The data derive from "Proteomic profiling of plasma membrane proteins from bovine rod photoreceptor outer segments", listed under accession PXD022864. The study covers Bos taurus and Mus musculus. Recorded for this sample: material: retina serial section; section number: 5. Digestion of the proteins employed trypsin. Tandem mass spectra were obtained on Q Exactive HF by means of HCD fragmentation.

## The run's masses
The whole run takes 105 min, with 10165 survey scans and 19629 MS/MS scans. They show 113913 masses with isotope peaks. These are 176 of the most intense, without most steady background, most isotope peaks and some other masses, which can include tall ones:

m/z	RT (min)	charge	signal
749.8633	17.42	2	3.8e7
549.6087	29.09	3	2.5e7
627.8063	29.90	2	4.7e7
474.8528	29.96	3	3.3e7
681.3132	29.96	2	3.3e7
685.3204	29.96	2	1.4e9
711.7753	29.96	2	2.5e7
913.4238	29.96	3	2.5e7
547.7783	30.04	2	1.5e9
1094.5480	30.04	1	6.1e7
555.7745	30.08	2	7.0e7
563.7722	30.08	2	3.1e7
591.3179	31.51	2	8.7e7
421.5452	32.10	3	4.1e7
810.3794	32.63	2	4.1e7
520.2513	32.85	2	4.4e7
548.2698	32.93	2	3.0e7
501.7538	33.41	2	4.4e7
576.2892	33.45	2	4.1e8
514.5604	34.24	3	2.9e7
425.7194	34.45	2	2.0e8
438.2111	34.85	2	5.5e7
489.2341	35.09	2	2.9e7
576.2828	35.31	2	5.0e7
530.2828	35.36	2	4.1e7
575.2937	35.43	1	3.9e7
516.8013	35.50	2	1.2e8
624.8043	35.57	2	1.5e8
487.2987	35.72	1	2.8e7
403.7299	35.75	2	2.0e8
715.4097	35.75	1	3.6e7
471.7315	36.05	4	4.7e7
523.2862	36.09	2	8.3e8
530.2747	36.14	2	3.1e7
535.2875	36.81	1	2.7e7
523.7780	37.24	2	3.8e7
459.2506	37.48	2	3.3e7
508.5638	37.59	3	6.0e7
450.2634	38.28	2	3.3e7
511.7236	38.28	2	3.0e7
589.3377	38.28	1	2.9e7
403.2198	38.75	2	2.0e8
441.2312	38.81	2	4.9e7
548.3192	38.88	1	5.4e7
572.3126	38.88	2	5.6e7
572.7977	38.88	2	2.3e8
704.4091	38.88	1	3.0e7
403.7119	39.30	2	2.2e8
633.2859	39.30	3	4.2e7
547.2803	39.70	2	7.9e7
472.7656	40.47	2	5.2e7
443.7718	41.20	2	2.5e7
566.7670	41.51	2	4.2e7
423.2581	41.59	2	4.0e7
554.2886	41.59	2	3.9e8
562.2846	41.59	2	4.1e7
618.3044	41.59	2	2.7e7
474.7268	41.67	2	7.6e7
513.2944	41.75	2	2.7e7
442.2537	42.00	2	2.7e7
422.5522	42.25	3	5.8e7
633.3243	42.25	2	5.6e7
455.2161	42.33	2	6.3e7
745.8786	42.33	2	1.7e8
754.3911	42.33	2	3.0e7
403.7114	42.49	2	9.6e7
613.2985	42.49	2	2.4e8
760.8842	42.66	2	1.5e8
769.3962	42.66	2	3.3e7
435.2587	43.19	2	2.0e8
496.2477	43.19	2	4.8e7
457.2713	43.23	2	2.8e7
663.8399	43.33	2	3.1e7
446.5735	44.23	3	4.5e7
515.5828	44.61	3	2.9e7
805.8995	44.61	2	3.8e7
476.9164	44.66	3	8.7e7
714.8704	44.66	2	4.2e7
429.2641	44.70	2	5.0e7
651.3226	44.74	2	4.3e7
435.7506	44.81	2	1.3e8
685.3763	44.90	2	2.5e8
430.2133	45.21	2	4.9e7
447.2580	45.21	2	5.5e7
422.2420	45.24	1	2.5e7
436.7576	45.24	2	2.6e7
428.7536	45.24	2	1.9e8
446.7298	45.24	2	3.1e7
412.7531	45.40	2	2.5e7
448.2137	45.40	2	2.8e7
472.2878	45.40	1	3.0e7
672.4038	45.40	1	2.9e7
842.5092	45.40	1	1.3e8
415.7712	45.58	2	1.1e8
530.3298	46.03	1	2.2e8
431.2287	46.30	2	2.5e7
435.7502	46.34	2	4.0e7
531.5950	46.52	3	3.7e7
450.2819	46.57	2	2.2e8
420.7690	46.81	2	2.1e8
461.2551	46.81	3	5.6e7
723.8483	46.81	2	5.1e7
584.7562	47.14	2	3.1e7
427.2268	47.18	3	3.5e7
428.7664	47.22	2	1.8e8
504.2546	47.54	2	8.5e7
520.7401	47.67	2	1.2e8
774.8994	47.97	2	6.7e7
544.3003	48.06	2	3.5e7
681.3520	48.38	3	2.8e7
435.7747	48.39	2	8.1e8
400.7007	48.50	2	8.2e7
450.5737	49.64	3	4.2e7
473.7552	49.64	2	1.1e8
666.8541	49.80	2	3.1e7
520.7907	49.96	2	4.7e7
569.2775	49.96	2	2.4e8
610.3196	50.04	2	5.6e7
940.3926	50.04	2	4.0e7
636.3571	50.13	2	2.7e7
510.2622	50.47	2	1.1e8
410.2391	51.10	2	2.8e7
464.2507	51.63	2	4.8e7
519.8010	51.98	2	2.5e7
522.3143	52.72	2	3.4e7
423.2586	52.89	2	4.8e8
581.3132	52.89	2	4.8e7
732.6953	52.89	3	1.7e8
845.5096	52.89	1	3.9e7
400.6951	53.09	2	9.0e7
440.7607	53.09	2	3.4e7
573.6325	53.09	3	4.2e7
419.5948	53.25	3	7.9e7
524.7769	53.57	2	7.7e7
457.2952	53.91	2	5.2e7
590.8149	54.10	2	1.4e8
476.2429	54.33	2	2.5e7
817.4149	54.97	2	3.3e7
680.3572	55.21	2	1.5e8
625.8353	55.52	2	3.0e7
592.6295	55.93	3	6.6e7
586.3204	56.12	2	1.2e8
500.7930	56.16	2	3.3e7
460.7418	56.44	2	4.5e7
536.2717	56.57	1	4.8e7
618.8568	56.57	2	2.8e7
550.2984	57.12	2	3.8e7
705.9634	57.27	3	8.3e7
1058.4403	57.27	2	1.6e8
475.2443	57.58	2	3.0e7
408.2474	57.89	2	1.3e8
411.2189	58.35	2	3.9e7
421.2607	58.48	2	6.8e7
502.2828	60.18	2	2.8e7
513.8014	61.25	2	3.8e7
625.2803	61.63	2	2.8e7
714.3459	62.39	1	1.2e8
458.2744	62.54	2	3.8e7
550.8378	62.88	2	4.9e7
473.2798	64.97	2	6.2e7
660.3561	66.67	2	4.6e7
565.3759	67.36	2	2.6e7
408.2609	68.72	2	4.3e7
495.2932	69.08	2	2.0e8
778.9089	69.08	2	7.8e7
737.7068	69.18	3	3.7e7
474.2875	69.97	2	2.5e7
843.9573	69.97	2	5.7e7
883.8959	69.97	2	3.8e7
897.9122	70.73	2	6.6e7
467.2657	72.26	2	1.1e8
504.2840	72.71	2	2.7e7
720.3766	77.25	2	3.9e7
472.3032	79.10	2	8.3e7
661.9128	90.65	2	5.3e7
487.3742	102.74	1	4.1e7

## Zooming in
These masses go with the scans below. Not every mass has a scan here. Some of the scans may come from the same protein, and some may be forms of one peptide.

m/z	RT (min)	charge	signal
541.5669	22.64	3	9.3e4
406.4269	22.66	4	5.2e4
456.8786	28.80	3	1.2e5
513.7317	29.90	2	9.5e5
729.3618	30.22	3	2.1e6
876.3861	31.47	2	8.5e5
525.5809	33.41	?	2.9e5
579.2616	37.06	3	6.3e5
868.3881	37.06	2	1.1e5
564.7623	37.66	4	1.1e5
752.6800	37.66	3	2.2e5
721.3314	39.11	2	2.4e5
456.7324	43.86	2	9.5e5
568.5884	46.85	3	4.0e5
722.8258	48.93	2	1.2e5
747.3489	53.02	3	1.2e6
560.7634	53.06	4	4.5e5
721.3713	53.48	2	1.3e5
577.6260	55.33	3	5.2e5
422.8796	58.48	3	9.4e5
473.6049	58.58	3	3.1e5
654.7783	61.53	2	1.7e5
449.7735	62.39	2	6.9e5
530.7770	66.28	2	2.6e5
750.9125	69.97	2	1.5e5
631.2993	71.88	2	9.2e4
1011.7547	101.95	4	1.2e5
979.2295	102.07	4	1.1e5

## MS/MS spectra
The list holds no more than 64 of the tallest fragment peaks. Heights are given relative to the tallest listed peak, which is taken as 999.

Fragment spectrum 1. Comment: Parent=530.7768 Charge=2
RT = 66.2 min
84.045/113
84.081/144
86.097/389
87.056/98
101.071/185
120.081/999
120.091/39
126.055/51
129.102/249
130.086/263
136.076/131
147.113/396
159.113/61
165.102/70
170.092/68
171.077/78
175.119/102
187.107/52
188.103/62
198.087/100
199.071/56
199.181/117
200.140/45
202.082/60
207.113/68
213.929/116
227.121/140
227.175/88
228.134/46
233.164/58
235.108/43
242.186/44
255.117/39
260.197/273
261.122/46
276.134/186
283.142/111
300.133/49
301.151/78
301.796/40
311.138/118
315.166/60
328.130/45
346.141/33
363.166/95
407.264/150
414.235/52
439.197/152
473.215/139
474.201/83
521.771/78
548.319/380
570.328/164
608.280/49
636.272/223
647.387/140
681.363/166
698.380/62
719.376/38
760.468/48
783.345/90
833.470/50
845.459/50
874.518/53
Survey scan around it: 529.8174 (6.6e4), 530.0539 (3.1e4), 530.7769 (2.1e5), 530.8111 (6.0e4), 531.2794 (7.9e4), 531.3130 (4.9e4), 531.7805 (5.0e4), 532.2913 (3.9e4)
Best candidate: QSFQYFLK
Posterior probability: 99%
Source protein: Regulator of G-protein signaling 9 (Rgs9, O54828)
Identified fragments: {"y1": 147.113, "y2": 260.197, "y3": 407.264, "y4": 570.328, "y5": 698.380, "y6": 845.459, "b3": 363.166, "y1-H2O": 129.102, "y1-NH3": 130.086, "y2-H2O": 242.186, "y5-NH3": 681.363, "b2-H2O": 198.087, "b2-NH3": 199.071, "b3-NH3": 346.141, "b4-H2O": 473.215, "b4-NH3": 474.201, "b5-H2O": 636.272, "b6-H2O": 783.345, "a1": 101.071, "a2": 188.103, "precursor-H2O++": 521.771, "SF-CO internal": 207.113, "SF internal": 235.108, "FQ internal": 276.134, "YF-CO internal": 283.142, "YF internal": 311.138, "FQY internal": 439.197, "immonium Q-NH3": 84.045, "immonium K-NH3": 84.081, "immonium L/I": 86.097, "immonium F": 120.081, "immonium Y": 136.076}

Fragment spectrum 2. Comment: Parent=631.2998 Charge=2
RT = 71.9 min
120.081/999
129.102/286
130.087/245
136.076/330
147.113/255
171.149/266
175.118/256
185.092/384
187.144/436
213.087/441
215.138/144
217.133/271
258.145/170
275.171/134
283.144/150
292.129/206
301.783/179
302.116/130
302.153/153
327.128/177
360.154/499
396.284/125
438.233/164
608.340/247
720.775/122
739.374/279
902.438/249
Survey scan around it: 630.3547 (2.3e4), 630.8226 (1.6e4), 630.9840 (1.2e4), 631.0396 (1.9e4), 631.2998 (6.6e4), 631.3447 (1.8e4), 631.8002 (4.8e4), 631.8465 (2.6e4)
Best candidate: DPFYMGLYQK
Posterior probability: 99%
Source protein: NAD-dependent malic enzyme, mitochondrial (Me2, Q99KE1)
Identified fragments: {"y1": 147.113, "y2": 275.171, "y3": 438.233, "y5": 608.340, "y6": 739.374, "y7": 902.438, "b2": 213.087, "b3": 360.154, "y1-H2O": 129.102, "y1-NH3": 130.087, "y2-NH3": 258.145, "a2": 185.092, "YQ internal": 292.129, "MGL internal": 302.153, "immonium F": 120.081, "immonium Y": 136.076}

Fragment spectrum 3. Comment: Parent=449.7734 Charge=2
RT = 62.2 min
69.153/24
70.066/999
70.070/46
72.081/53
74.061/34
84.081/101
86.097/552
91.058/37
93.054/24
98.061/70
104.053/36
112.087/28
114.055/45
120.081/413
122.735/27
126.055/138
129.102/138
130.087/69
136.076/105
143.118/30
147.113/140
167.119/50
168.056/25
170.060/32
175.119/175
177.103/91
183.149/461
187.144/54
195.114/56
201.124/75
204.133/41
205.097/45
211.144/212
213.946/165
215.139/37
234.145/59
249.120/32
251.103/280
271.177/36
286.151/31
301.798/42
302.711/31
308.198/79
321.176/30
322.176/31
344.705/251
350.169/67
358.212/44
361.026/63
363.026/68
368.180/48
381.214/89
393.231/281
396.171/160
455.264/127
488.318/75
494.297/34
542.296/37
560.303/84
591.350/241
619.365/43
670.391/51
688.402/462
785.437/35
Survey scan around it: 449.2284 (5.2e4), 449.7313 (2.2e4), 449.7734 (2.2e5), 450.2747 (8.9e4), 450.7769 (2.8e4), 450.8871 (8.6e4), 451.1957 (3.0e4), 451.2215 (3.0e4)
Best candidate: LPPPLFSK
Posterior probability: 99%
Source protein: Phosphatidylinositol glycan anchor biosynthesis, class G (Pigg, D3Z3Y1)
Identified fragments: {"y1": 147.113, "y2": 234.145, "y3": 381.214, "y4": 494.297, "y5": 591.350, "y6": 688.402, "y6++": 344.705, "y7++": 393.231, "b2": 211.144, "b3": 308.198, "y1-H2O": 129.102, "y1-NH3": 130.087, "y6-H2O": 670.391, "a2": 183.149, "PP-CO internal": 167.119, "PP internal": 195.114, "PLF internal": 358.212, "PPLF internal": 455.264, "PPLFS internal": 542.296, "immonium P": 70.066, "immonium K-NH3": 84.081, "immonium L/I": 86.097, "immonium F": 120.081}

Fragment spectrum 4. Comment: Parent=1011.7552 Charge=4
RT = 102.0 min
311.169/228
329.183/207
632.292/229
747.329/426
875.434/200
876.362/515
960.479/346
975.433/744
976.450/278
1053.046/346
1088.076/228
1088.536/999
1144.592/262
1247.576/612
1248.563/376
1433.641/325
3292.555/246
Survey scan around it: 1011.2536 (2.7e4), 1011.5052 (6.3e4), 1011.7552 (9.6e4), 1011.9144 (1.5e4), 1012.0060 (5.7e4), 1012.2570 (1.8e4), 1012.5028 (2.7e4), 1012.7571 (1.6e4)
Best candidate: KKWIHC(+57.02)FEGVTC(+57.02)IIFIAALSAYDMVLVEDDEVNR isolated at M+2
Posterior probability: 90%
Source protein: Guanine nucleotide-binding protein G(t) subunit alpha-1 (Gnat1, P20612)
Identified fragments: {"y5": 632.292, "y6": 747.329, "y7": 876.362, "y8": 975.433, "y9": 1088.536, "y12": 1433.641, "b15++": 960.479, "b18++": 1088.076, "b19++": 1144.592}

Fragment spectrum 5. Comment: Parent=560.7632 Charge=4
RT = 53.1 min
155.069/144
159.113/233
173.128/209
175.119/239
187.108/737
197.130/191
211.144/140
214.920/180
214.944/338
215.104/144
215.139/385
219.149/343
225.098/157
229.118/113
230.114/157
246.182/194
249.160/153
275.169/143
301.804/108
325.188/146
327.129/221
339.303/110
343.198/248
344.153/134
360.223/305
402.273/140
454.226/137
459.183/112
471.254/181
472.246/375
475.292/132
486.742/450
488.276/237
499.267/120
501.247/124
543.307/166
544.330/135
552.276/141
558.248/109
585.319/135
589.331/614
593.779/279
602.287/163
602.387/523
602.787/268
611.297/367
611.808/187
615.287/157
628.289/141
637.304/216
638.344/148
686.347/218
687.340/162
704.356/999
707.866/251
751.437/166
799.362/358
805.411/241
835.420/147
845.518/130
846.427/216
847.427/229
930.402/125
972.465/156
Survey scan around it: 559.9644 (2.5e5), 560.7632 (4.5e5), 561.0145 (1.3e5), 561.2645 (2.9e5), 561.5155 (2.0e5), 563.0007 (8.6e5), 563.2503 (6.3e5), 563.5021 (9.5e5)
Best candidate: DVKEIYSHMTC(+57.02)ATDTQNVK
Posterior probability: 99%
Source protein: Guanine nucleotide-binding protein G(t) subunit alpha-1 (Gnat1, P20612) (or a close relative)
Identified fragments: {"y2": 246.182, "y3": 360.223, "y4": 488.276, "y5": 589.331, "y6": 704.356, "y7": 805.411, "b2": 215.104, "b3": 343.198, "b4": 472.246, "b5": 585.319, "b7": 835.420, "b8": 972.465, "b8++": 486.742, "b10++": 602.787, "y4-NH3": 471.254, "y6-H2O": 686.347, "y6-NH3": 687.340, "b3-H2O": 325.188, "b4-H2O": 454.226, "b10-H2O++": 593.779, "a2": 187.108, "SH internal": 225.098, "TQ internal": 230.114, "DTQN internal": 459.183, "IYSH internal": 501.247}

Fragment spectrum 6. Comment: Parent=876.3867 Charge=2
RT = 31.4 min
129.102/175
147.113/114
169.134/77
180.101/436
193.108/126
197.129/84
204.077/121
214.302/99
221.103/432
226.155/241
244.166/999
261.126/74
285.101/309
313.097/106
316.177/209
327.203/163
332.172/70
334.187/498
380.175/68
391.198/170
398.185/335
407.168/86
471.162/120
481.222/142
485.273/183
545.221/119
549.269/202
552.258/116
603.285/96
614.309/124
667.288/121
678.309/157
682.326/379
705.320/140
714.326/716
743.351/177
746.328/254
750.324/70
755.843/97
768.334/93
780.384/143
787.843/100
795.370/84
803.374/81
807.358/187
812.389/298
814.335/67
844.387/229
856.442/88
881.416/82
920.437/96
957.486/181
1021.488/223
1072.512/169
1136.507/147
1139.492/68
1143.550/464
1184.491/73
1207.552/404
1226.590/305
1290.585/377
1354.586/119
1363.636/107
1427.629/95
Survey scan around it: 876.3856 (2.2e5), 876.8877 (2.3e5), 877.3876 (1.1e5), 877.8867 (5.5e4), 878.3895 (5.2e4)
Best candidate: LMHM(+31.99)ADTIEEGTM(+15.99)PK
Posterior probability: 60%
Also possible: LM(+31.99)HMADTIEEGTM(+15.99)PK - 25%
Positional isomers that this scan does not fully resolve.
Source protein: Guanine nucleotide-binding protein G(t) subunit alpha-1 (Gnat1, P20612)
Identified fragments (best match): {"y1": 147.113, "y2": 244.166, "y3": 391.198, "y5": 549.269, "y6": 678.309, "y7": 807.358, "y8": 920.437, "y9": 1021.488, "y10": 1136.507, "y11": 1207.552, "b4": 545.221, "y1-H2O": 129.102, "y2-H2O": 226.155, "y3-CH4SO": 327.203, "y5-CH4SO": 485.273, "y7-CH4SO": 743.351, "y8-CH4SO": 856.442, "y9-CH4SO": 957.486, "y10-CH4SO": 1072.512, "y11-CH4SO": 1143.550, "precursor-CH4SO++": 844.387}

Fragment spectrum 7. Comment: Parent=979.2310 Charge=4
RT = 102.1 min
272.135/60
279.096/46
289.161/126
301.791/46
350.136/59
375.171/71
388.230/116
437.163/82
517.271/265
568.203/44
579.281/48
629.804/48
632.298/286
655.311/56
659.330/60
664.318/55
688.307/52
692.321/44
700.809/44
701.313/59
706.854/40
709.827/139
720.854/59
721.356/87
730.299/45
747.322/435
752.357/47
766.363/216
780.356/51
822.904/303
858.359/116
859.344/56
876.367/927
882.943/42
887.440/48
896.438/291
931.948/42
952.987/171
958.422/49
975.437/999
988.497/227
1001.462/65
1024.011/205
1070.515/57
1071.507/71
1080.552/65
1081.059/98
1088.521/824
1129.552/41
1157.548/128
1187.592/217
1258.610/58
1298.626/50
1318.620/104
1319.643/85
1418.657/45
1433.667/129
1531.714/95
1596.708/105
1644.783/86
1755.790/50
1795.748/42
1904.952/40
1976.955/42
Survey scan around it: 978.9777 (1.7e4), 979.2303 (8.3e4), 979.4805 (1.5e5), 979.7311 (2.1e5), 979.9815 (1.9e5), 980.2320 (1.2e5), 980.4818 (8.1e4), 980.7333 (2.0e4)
Best candidate: KWIHC(+57.02)FEGVTC(+57.02)IIFIAALSAYDMVLVEDDEVNR
Posterior probability: 99%
Source protein: Guanine nucleotide-binding protein G(t) subunit alpha-1 (Gnat1, P20612)
Identified fragments: {"y2": 289.161, "y3": 388.230, "y4": 517.271, "y5": 632.298, "y6": 747.322, "y7": 876.367, "y8": 975.437, "y9": 1088.521, "y10": 1187.592, "y11": 1318.620, "y12": 1433.667, "y13": 1596.708, "b7": 1001.462, "b9": 1157.548, "b9++": 579.281, "b10": 1258.610, "b10++": 629.804, "b11++": 709.827, "b12": 1531.714, "b12++": 766.363, "b13": 1644.783, "b13++": 822.904, "b14++": 896.438, "b15": 1904.952, "b15++": 952.987, "b16++": 988.497, "b16+++": 659.330, "b17++": 1024.011, "b18++": 1080.552, "b22++": 1298.626, "y2-NH3": 272.135, "y6-NH3": 730.299, "y7-H2O": 858.359, "y7-NH3": 859.344, "y8-NH3": 958.422, "y9-H2O": 1070.515, "y9-NH3": 1071.507, "y23-H2O++": 1319.643, "b11-H2O++": 700.809, "b11-NH3++": 701.313, "b14-H2O++": 887.440, "a9": 1129.552, "YD internal": 279.096, "AYD internal": 350.136, "TC(+57.02)I internal": 375.171, "SAYD internal": 437.163, "b18++ isotope": 1081.059}

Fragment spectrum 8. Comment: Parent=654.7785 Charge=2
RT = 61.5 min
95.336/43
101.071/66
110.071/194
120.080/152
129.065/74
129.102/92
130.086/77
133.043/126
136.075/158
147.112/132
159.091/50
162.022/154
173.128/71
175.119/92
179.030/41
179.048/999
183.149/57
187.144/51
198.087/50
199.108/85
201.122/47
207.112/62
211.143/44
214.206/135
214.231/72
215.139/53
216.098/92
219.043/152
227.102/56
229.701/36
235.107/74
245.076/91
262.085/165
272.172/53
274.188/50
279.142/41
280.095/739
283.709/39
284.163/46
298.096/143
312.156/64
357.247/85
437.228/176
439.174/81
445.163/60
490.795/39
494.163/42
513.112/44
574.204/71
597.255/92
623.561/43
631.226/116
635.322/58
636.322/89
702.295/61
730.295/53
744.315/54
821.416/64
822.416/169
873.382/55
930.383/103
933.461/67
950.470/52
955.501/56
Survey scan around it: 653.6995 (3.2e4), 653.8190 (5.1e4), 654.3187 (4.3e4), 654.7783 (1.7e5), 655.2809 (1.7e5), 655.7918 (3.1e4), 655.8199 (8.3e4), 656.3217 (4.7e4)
Best candidate: WIHC(+57.02)FEGVTC(+57.02)
Posterior probability: 99%
Source protein: Guanine nucleotide-binding protein G(t) subunit alpha-1 (Gnat1, P20612) (or a close relative)
Identified fragments: {"y1": 179.048, "y2": 280.095, "b3": 437.228, "b4": 597.255, "b5": 744.315, "b6": 873.382, "b7": 930.383, "y2-H2O": 262.085, "a2": 272.172, "VT-CO internal": 173.128, "VT internal": 201.122, "HC(+57.02) internal": 298.096, "HC(+57.02)F internal": 445.163, "HC(+57.02)FE internal": 574.204, "immonium H": 110.071, "immonium F": 120.080, "immonium C(cam)": 133.043, "immonium W": 159.091}

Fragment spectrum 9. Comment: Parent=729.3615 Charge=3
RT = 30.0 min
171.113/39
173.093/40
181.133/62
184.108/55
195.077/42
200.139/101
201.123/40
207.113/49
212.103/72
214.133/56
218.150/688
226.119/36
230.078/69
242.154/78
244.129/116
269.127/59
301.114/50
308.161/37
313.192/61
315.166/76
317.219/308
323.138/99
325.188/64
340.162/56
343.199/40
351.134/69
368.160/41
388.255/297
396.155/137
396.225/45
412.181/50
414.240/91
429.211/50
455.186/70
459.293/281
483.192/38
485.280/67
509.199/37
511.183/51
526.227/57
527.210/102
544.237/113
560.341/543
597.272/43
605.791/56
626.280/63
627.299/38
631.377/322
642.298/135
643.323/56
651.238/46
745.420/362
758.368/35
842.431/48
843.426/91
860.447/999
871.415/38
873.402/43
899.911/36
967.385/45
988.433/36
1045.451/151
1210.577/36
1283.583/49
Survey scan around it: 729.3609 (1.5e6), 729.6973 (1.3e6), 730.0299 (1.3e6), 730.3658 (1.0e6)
Best candidate: no peptide assigned

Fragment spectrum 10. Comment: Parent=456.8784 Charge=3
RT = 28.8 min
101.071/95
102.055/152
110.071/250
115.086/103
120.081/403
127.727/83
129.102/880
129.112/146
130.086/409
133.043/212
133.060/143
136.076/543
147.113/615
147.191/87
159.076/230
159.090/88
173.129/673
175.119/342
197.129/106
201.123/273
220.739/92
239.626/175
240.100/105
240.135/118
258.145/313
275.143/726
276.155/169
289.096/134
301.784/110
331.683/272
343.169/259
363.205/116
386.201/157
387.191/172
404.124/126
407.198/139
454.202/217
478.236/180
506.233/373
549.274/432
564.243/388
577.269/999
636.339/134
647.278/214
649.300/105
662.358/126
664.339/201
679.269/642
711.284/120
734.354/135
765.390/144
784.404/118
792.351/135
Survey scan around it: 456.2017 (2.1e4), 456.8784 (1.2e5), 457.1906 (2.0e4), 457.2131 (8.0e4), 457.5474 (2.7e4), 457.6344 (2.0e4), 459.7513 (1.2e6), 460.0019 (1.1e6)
Best candidate: ADRYALDC(+57.02)QEK
Posterior probability: 99%
Source protein: Regulator of G-protein signaling 9 (Rgs9, O54828)
Identified fragments: {"y1": 147.113, "y2": 276.155, "y4": 564.243, "y5": 679.269, "y6": 792.351, "y10++": 649.300, "b3": 343.169, "b4": 506.233, "b5": 577.269, "y1-H2O": 129.102, "y1-NH3": 130.086, "y2-H2O": 258.145, "y3-H2O": 386.201, "y3-NH3": 387.191, "a2": 159.076, "a4": 478.236, "a5": 549.274, "C(+57.02)Q internal": 289.096, "DC(+57.02)Q internal": 404.124, "immonium Q": 101.071, "immonium E": 102.055, "immonium R": 129.112, "immonium C(cam)": 133.043, "immonium Y": 136.076}

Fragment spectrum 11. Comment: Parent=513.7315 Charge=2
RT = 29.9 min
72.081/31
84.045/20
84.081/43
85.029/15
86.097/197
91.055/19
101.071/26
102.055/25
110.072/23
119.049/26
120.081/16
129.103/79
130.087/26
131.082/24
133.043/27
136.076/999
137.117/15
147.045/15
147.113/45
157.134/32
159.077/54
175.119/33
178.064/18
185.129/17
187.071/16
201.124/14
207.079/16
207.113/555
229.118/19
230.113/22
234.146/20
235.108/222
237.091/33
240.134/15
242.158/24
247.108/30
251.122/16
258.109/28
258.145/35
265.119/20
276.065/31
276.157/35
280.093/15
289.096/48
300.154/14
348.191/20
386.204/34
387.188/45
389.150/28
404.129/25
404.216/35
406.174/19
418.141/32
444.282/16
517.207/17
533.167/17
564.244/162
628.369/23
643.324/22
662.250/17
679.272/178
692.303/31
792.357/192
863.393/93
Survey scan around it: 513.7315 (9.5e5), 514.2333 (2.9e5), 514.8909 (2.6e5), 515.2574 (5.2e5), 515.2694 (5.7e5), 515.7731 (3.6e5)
Relative to scan 10, the neutral mass is about 342.16 Da lighter. Recurring here: scan 10's y1, y2, y4, y5 and y6. Moved by the same mass: scan 10's b5 to 235.108 (b2 here).
Best candidate: YALDC(+57.02)QEK
Posterior probability: 99%
Source protein: Regulator of G-protein signaling 9 (Rgs9, O54828)
Identified fragments: {"y1": 147.113, "y2": 276.157, "y3": 404.216, "y4": 564.244, "y5": 679.272, "y6": 792.357, "y7": 863.393, "b2": 235.108, "b3": 348.191, "y1-H2O": 129.103, "y1-NH3": 130.087, "y2-H2O": 258.145, "y3-H2O": 386.204, "y3-NH3": 387.188, "y5-NH3": 662.250, "a2": 207.113, "AL-CO internal": 157.134, "AL internal": 185.129, "LD-CO internal": 201.124, "LD internal": 229.118, "QE-CO internal": 230.113, "QE internal": 258.109, "DC(+57.02) internal": 276.065, "C(+57.02)Q internal": 289.096, "ALD internal": 300.154, "LDC(+57.02) internal": 389.150, "C(+57.02)QE internal": 418.141, "LDC(+57.02)Q internal": 517.207, "DC(+57.02)QE internal": 533.167, "immonium E-H2O": 84.045, "immonium K-NH3": 84.081, "immonium L/I": 86.097, "immonium Q": 101.071, "immonium E": 102.055, "immonium C(cam)": 133.043, "immonium Y": 136.076}

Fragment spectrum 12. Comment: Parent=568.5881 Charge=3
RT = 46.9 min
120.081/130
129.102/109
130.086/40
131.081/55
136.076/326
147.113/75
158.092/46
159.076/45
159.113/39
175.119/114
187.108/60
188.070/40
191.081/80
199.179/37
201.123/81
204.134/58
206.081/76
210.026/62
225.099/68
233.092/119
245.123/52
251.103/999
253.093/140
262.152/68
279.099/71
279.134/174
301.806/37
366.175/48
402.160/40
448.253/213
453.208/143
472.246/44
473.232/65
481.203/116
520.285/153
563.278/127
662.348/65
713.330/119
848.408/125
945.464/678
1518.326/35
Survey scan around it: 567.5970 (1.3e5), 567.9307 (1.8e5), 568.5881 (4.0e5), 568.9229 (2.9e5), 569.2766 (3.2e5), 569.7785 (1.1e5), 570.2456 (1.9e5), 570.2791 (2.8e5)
Best candidate: DYDLDHPGEVDSVSR
Posterior probability: 99%
Source protein: SURP and G-patch domain-containing protein 2 (Sugp2, Q8CH09)
Identified fragments: {"y1": 175.119, "y2": 262.152, "y4": 448.253, "y5": 563.278, "y6": 662.348, "y8": 848.408, "y9": 945.464, "y9++": 473.232, "y13++": 713.330, "b2": 279.099, "y1-NH3": 158.092, "y2-NH3": 245.123, "a2": 251.103, "SV-CO internal": 159.113, "SV internal": 187.108, "DH-CO internal": 225.099, "DH internal": 253.093, "LDH internal": 366.175, "DLDH internal": 481.203, "immonium Y": 136.076}

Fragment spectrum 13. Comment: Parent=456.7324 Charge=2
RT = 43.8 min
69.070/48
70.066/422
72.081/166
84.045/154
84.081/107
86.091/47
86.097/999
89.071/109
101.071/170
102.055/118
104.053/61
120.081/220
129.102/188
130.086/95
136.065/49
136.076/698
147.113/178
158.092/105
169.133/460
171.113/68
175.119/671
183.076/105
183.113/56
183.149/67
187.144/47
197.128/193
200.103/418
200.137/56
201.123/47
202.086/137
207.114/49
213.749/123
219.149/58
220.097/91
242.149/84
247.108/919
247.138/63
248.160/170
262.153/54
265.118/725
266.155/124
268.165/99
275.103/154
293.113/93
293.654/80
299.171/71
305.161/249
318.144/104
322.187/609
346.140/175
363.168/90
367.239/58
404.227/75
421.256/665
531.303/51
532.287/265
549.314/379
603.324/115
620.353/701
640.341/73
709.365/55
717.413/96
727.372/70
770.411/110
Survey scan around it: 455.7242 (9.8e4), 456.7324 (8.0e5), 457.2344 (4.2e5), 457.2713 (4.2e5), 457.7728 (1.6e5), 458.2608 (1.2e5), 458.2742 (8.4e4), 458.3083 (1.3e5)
Best candidate: EYAQVFR
Posterior probability: 99%
Source protein: Catenin alpha-1 (Ctnna1, P26231) (or a close relative)
Identified fragments: {"y1": 175.119, "y2": 322.187, "y3": 421.256, "y4": 549.314, "y5": 620.353, "b2": 293.113, "y1-NH3": 158.092, "y2-NH3": 305.161, "y3-NH3": 404.227, "y4-H2O": 531.303, "y4-NH3": 532.287, "y5-NH3": 603.324, "b2-H2O": 275.103, "b3-H2O": 346.140, "a1": 102.055, "a2": 265.118, "AQ internal": 200.103, "AQV internal": 299.171, "YAQ internal": 363.168, "immonium V": 72.081, "immonium E-H2O": 84.045, "immonium Q": 101.071, "immonium F": 120.081, "immonium Y": 136.076}

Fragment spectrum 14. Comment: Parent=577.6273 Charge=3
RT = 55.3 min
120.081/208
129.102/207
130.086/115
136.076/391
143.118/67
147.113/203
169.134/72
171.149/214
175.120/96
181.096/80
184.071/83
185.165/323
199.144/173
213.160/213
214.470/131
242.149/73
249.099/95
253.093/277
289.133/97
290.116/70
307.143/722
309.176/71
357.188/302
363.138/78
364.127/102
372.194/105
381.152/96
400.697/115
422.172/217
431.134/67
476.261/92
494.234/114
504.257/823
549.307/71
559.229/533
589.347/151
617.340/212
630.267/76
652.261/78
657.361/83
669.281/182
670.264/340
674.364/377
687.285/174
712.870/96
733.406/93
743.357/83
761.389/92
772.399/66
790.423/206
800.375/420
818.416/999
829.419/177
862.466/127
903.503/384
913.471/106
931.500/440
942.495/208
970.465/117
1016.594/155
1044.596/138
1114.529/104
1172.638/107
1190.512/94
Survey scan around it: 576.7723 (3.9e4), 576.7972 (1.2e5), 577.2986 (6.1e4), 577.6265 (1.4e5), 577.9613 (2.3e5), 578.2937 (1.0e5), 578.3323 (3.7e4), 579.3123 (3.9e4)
Best candidate: RAEFLGSGLLQHDC(+57.02)K
Posterior probability: 99%
Source protein: Long-chain-fatty-acid--CoA ligase 6 (Acsl6, Q91WC3)
Identified fragments: {"y1": 147.113, "y2": 307.143, "y3": 422.172, "y4": 559.229, "y5": 687.285, "y6": 800.375, "y6++": 400.697, "y7": 913.471, "y8": 970.465, "y10": 1114.529, "b3": 357.188, "b4": 504.257, "b5": 617.340, "b5++": 309.176, "b6": 674.364, "b7": 761.389, "b8": 818.416, "b9": 931.500, "b10": 1044.596, "b11": 1172.638, "b13++": 712.870, "y1-H2O": 129.102, "y1-NH3": 130.086, "y2-H2O": 289.133, "y2-NH3": 290.116, "y5-H2O": 669.281, "y5-NH3": 670.264, "y13-H2O++": 743.357, "b7-H2O++": 372.194, "a4": 476.261, "a5": 589.347, "a8": 790.423, "a9": 903.503, "a10": 1016.594, "LQ internal": 242.149, "HD internal": 253.093, "QHD internal": 381.152, "LQHD internal": 494.234, "immonium F": 120.081}

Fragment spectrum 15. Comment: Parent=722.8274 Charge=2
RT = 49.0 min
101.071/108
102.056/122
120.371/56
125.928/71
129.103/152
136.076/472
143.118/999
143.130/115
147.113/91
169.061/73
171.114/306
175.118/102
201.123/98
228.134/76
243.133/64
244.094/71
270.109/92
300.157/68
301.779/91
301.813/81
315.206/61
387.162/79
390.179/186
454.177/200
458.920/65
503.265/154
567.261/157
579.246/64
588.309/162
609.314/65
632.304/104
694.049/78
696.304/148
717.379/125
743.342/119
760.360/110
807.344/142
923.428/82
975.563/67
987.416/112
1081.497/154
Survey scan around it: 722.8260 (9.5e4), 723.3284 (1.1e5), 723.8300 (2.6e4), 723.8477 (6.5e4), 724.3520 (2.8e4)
Best candidate: GIEGTYQELC(+57.02)M(+15.99)K
Posterior probability: 99%
Source protein: Long-chain-fatty-acid--CoA ligase 6 (Acsl6, Q91WC3)
Identified fragments: {"y1": 147.113, "y3": 454.177, "y4": 567.261, "y5": 696.304, "y7": 987.416, "b2": 171.114, "b3": 300.157, "y1-H2O": 129.103, "y3-CH4SO": 390.179, "y4-CH4SO": 503.265, "y5-CH4SO": 632.304, "y6-CH4SO": 760.360, "y7-CH4SO": 923.428, "y9-CH4SO": 1081.497, "a2": 143.118, "IE internal": 243.133, "immonium Q": 101.071, "immonium E": 102.056, "immonium Y": 136.076}

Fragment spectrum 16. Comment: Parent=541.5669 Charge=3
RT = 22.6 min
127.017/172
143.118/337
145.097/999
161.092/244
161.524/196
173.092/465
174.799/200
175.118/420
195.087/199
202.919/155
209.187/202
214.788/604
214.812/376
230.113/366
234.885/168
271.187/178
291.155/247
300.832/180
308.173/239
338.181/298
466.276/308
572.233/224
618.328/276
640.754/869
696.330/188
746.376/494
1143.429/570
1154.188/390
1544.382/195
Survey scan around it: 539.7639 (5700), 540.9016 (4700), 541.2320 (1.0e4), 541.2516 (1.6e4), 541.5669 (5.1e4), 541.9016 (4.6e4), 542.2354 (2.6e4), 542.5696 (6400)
Best candidate: TAGIHGDC(+57.02)DDDKYR
Posterior probability: 99%
Source protein: Zinc finger protein-like 1 (Zfpl1, Q9DB43)
Identified fragments: {"y1": 175.118, "y2": 338.181, "y3": 466.276, "y4++": 291.155, "y5": 696.330, "y9": 1143.429, "y10++": 640.754, "b2": 173.092, "b3": 230.113, "a2": 145.097, "HG internal": 195.087, "GIH internal": 308.173}

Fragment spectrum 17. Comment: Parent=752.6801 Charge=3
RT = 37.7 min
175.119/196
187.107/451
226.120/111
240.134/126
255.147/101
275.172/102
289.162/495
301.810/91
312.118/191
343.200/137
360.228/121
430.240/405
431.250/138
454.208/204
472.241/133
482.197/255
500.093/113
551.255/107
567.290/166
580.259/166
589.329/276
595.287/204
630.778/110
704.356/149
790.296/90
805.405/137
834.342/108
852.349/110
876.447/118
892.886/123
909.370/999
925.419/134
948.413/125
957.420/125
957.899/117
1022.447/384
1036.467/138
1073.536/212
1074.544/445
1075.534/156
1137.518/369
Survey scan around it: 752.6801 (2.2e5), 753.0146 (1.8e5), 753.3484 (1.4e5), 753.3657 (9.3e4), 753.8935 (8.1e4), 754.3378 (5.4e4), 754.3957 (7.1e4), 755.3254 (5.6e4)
Against scan 5, the neutral mass is about 15.99 Da heavier. Recurring here: scan 5's b3, b4, y3, y5, y6 and y7.
Best candidate: DVKEIYSHM(+15.99)TC(+57.02)ATDTQNVK
Posterior probability: 99%
Source protein: Guanine nucleotide-binding protein G(t) subunit alpha-1 (Gnat1, P20612) (or a close relative)
Identified fragments: {"y3": 360.228, "y5": 589.329, "y6": 704.356, "y7": 805.405, "y8": 876.447, "y9": 1036.467, "y10": 1137.518, "y15++": 892.886, "y16++": 957.420, "b3": 343.200, "b4": 472.241, "b14++": 834.342, "y16-CH4SO++": 925.419, "y16-H2O++": 948.413, "b9-H2O++": 551.255, "a2": 187.107}

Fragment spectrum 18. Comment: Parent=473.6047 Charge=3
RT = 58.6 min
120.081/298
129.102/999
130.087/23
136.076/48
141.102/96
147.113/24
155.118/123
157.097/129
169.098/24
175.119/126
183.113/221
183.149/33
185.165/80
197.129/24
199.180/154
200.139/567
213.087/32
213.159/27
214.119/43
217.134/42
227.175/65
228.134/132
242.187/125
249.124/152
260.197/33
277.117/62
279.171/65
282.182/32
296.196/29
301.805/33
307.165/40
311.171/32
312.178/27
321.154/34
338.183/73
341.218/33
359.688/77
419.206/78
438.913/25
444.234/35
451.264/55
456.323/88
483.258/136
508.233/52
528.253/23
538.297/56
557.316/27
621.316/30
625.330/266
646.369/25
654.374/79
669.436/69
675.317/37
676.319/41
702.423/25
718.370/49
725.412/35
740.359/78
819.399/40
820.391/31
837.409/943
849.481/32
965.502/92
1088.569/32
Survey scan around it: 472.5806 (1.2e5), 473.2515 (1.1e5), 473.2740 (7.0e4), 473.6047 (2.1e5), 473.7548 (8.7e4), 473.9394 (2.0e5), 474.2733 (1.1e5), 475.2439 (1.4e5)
Best candidate: NLILKPDSSLYR
Posterior probability: 99%
Source protein: Regulator of G-protein signaling 9 (Rgs9, O54828)
Identified fragments: {"y1": 175.119, "y2": 338.183, "y3": 451.264, "y4": 538.297, "y5": 625.330, "y6": 740.359, "y7": 837.409, "y7++": 419.206, "y8": 965.502, "y8++": 483.258, "b2": 228.134, "b3": 341.218, "y2-NH3": 321.154, "y7-H2O": 819.399, "y7-NH3": 820.391, "a2": 200.139, "LI-CO internal": 199.180, "PD internal": 213.087, "LI internal": 227.175, "LK internal": 242.187, "immonium Y": 136.076}

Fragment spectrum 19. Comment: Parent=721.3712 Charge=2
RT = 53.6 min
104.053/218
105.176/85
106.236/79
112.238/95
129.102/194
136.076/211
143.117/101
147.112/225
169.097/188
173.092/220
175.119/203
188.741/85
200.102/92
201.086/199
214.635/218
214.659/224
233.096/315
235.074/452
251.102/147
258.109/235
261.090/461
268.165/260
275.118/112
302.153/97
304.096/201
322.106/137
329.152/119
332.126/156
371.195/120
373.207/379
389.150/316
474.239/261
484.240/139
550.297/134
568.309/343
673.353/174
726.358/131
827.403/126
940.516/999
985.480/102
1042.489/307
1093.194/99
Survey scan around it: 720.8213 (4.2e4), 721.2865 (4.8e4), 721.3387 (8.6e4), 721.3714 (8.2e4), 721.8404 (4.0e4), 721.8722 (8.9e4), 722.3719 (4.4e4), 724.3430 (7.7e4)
Best candidate: MEAGIPAVTAQPEK
Posterior probability: 99%
Source protein: Secretory phospholipase A2 receptor (Pla2r1, Q62028)
Identified fragments: {"y1": 147.112, "y3": 373.207, "y6": 673.353, "y9": 940.516, "b2": 261.090, "b3": 332.126, "b4": 389.150, "y1-H2O": 129.102, "y4-NH3": 484.240, "a2": 233.096, "EAG internal": 258.109, "GIP internal": 268.165, "PAVTAQ internal": 568.309, "immonium M": 104.053}

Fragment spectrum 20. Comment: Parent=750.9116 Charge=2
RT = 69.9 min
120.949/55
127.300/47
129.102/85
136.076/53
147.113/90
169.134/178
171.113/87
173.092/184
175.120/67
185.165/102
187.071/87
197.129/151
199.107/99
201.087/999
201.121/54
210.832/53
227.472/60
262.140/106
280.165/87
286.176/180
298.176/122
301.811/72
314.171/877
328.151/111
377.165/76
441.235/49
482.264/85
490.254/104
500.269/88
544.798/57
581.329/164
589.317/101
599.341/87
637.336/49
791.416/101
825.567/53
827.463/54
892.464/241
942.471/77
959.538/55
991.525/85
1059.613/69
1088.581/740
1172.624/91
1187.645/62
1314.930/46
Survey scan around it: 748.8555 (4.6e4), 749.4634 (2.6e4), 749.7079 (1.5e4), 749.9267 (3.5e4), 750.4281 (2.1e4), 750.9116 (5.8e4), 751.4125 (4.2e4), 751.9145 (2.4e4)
Best candidate: AEIVPVTTTVLDDK
Posterior probability: 99%
Source protein: 3-ketoacyl-CoA thiolase A, peroxisomal (Acaa1a, Q921H8)
Identified fragments: {"y1": 147.113, "y2": 262.140, "y3": 377.165, "y4": 490.254, "y5": 589.317, "y7": 791.416, "y8": 892.464, "y9": 991.525, "y10": 1088.581, "y10++": 544.798, "y11": 1187.645, "b2": 201.087, "b3": 314.171, "y1-H2O": 129.102, "a2": 173.092, "a3": 286.176, "VP-CO internal": 169.134, "VP internal": 197.129, "PVT-H2O internal": 280.165, "PVT internal": 298.176, "PVTTT internal": 500.269, "PVTTTV internal": 599.341}

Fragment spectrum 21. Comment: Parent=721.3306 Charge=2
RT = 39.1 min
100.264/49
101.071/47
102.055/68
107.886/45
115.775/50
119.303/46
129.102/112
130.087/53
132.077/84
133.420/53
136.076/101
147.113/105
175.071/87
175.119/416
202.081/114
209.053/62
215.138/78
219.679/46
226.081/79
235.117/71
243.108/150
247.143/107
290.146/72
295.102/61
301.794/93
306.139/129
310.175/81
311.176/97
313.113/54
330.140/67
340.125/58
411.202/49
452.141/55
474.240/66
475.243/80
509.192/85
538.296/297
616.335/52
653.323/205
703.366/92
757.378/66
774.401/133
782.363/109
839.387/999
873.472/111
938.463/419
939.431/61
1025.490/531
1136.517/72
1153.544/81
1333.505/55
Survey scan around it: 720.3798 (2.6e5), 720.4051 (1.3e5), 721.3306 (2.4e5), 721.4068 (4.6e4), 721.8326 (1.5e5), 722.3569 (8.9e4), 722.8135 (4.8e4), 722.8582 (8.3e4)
Best candidate: SSNQSVGEDSYLR
Posterior probability: 99%
Source protein: SURP and G-patch domain-containing protein 2 (Sugp2, Q8CH09)
Identified fragments: {"y1": 175.119, "y4": 538.296, "y5": 653.323, "y6": 782.363, "y7": 839.387, "y8": 938.463, "y9": 1025.490, "y10": 1153.544, "b2": 175.071, "y10-NH3": 1136.517, "SN internal": 202.081, "NQ internal": 243.108, "SNQ internal": 330.140, "immonium Q": 101.071, "immonium E": 102.055, "immonium Y": 136.076}

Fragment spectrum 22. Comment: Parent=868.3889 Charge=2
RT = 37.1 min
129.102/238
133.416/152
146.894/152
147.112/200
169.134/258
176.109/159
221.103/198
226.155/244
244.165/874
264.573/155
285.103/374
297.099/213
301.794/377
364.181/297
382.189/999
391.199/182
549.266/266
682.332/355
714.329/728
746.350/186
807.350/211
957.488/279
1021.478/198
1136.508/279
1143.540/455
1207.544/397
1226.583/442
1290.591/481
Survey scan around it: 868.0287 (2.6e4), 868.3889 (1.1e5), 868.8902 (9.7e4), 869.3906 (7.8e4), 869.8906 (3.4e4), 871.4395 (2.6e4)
Best candidate: LMHM(+15.99)ADTIEEGTM(+15.99)PK
Posterior probability: 99%
Source protein: Guanine nucleotide-binding protein G(t) subunit alpha-1 (Gnat1, P20612)
Identified fragments: {"y1": 147.112, "y2": 244.165, "y3": 391.199, "y5": 549.266, "y7": 807.350, "y9": 1021.478, "y10": 1136.508, "y11": 1207.544, "b3": 382.189, "y1-H2O": 129.102, "y2-H2O": 226.155, "y9-CH4SO": 957.488, "y11-CH4SO": 1143.540, "b3-H2O": 364.181, "HM(+15.99) internal": 285.103}

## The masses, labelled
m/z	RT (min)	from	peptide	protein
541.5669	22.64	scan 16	TAGIHGDC(+57.02)DDDKYR	Zfpl1
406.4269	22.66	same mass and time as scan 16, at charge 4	TAGIHGDC(+57.02)DDDKYR	Zfpl1
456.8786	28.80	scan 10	ADRYALDC(+57.02)QEK	Rgs9
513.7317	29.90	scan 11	YALDC(+57.02)QEK	Rgs9
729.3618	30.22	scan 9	unassigned	-
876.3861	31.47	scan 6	LMHM(+31.99)ADTIEEGTM(+15.99)PK (site uncertain)	Gnat1
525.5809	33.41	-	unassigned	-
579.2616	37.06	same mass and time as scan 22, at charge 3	LMHM(+15.99)ADTIEEGTM(+15.99)PK	Gnat1
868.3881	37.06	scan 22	LMHM(+15.99)ADTIEEGTM(+15.99)PK	Gnat1
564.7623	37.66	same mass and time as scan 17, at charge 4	DVKEIYSHM(+15.99)TC(+57.02)ATDTQNVK	Gnat1 (or a close relative)
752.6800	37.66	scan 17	DVKEIYSHM(+15.99)TC(+57.02)ATDTQNVK	Gnat1 (or a close relative)
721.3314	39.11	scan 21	SSNQSVGEDSYLR	Sugp2
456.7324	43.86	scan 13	EYAQVFR	Ctnna1 (or a close relative)
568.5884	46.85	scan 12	DYDLDHPGEVDSVSR	Sugp2
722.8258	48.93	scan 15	GIEGTYQELC(+57.02)M(+15.99)K	Acsl6
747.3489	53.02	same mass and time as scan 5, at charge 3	DVKEIYSHMTC(+57.02)ATDTQNVK	Gnat1 (or a close relative)
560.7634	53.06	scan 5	DVKEIYSHMTC(+57.02)ATDTQNVK	Gnat1 (or a close relative)
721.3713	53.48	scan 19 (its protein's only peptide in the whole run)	MEAGIPAVTAQPEK	Pla2r1 (rests on one peptide)
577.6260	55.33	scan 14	RAEFLGSGLLQHDC(+57.02)K	Acsl6
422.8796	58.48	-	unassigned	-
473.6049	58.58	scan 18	NLILKPDSSLYR	Rgs9
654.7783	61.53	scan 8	WIHC(+57.02)FEGVTC(+57.02)	Gnat1 (or a close relative)
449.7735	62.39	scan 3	LPPPLFSK	Pigg
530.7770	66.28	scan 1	QSFQYFLK	Rgs9
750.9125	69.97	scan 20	AEIVPVTTTVLDDK	Acaa1a
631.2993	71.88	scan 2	DPFYMGLYQK	Me2
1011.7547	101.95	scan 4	KKWIHC(+57.02)FEGVTC(+57.02)IIFIAALSAYDMVLVEDDEVNR isolated at M+2	Gnat1
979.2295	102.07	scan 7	KWIHC(+57.02)FEGVTC(+57.02)IIFIAALSAYDMVLVEDDEVNR	Gnat1

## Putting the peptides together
- Scans 1, 10, 11 and 18: 4 peptides of Regulator of G-protein signaling 9 (Rgs9, O54828). These scans cover residues 91-102, 175-185 and 311-318 of its 675 residues.
- Scans 4, 5, 6, 7, 8, 17 and 22: 5 peptides of Guanine nucleotide-binding protein G(t) subunit alpha-1 (Gnat1, P20612). These scans cover residues 103-117, 205-238 and 311-329 of its 350 residues. 2 of the peptides could also come from a close relative.
- Scans 12 and 21: 2 peptides of SURP and G-patch domain-containing protein 2 (Sugp2, Q8CH09). These scans cover residues 89-101 and 181-195 of its 1067 residues.
- Scans 14 and 15: 2 peptides of Long-chain-fatty-acid--CoA ligase 6 (Acsl6, Q91WC3). These scans cover residues 129-143 and 616-627 of its 697 residues.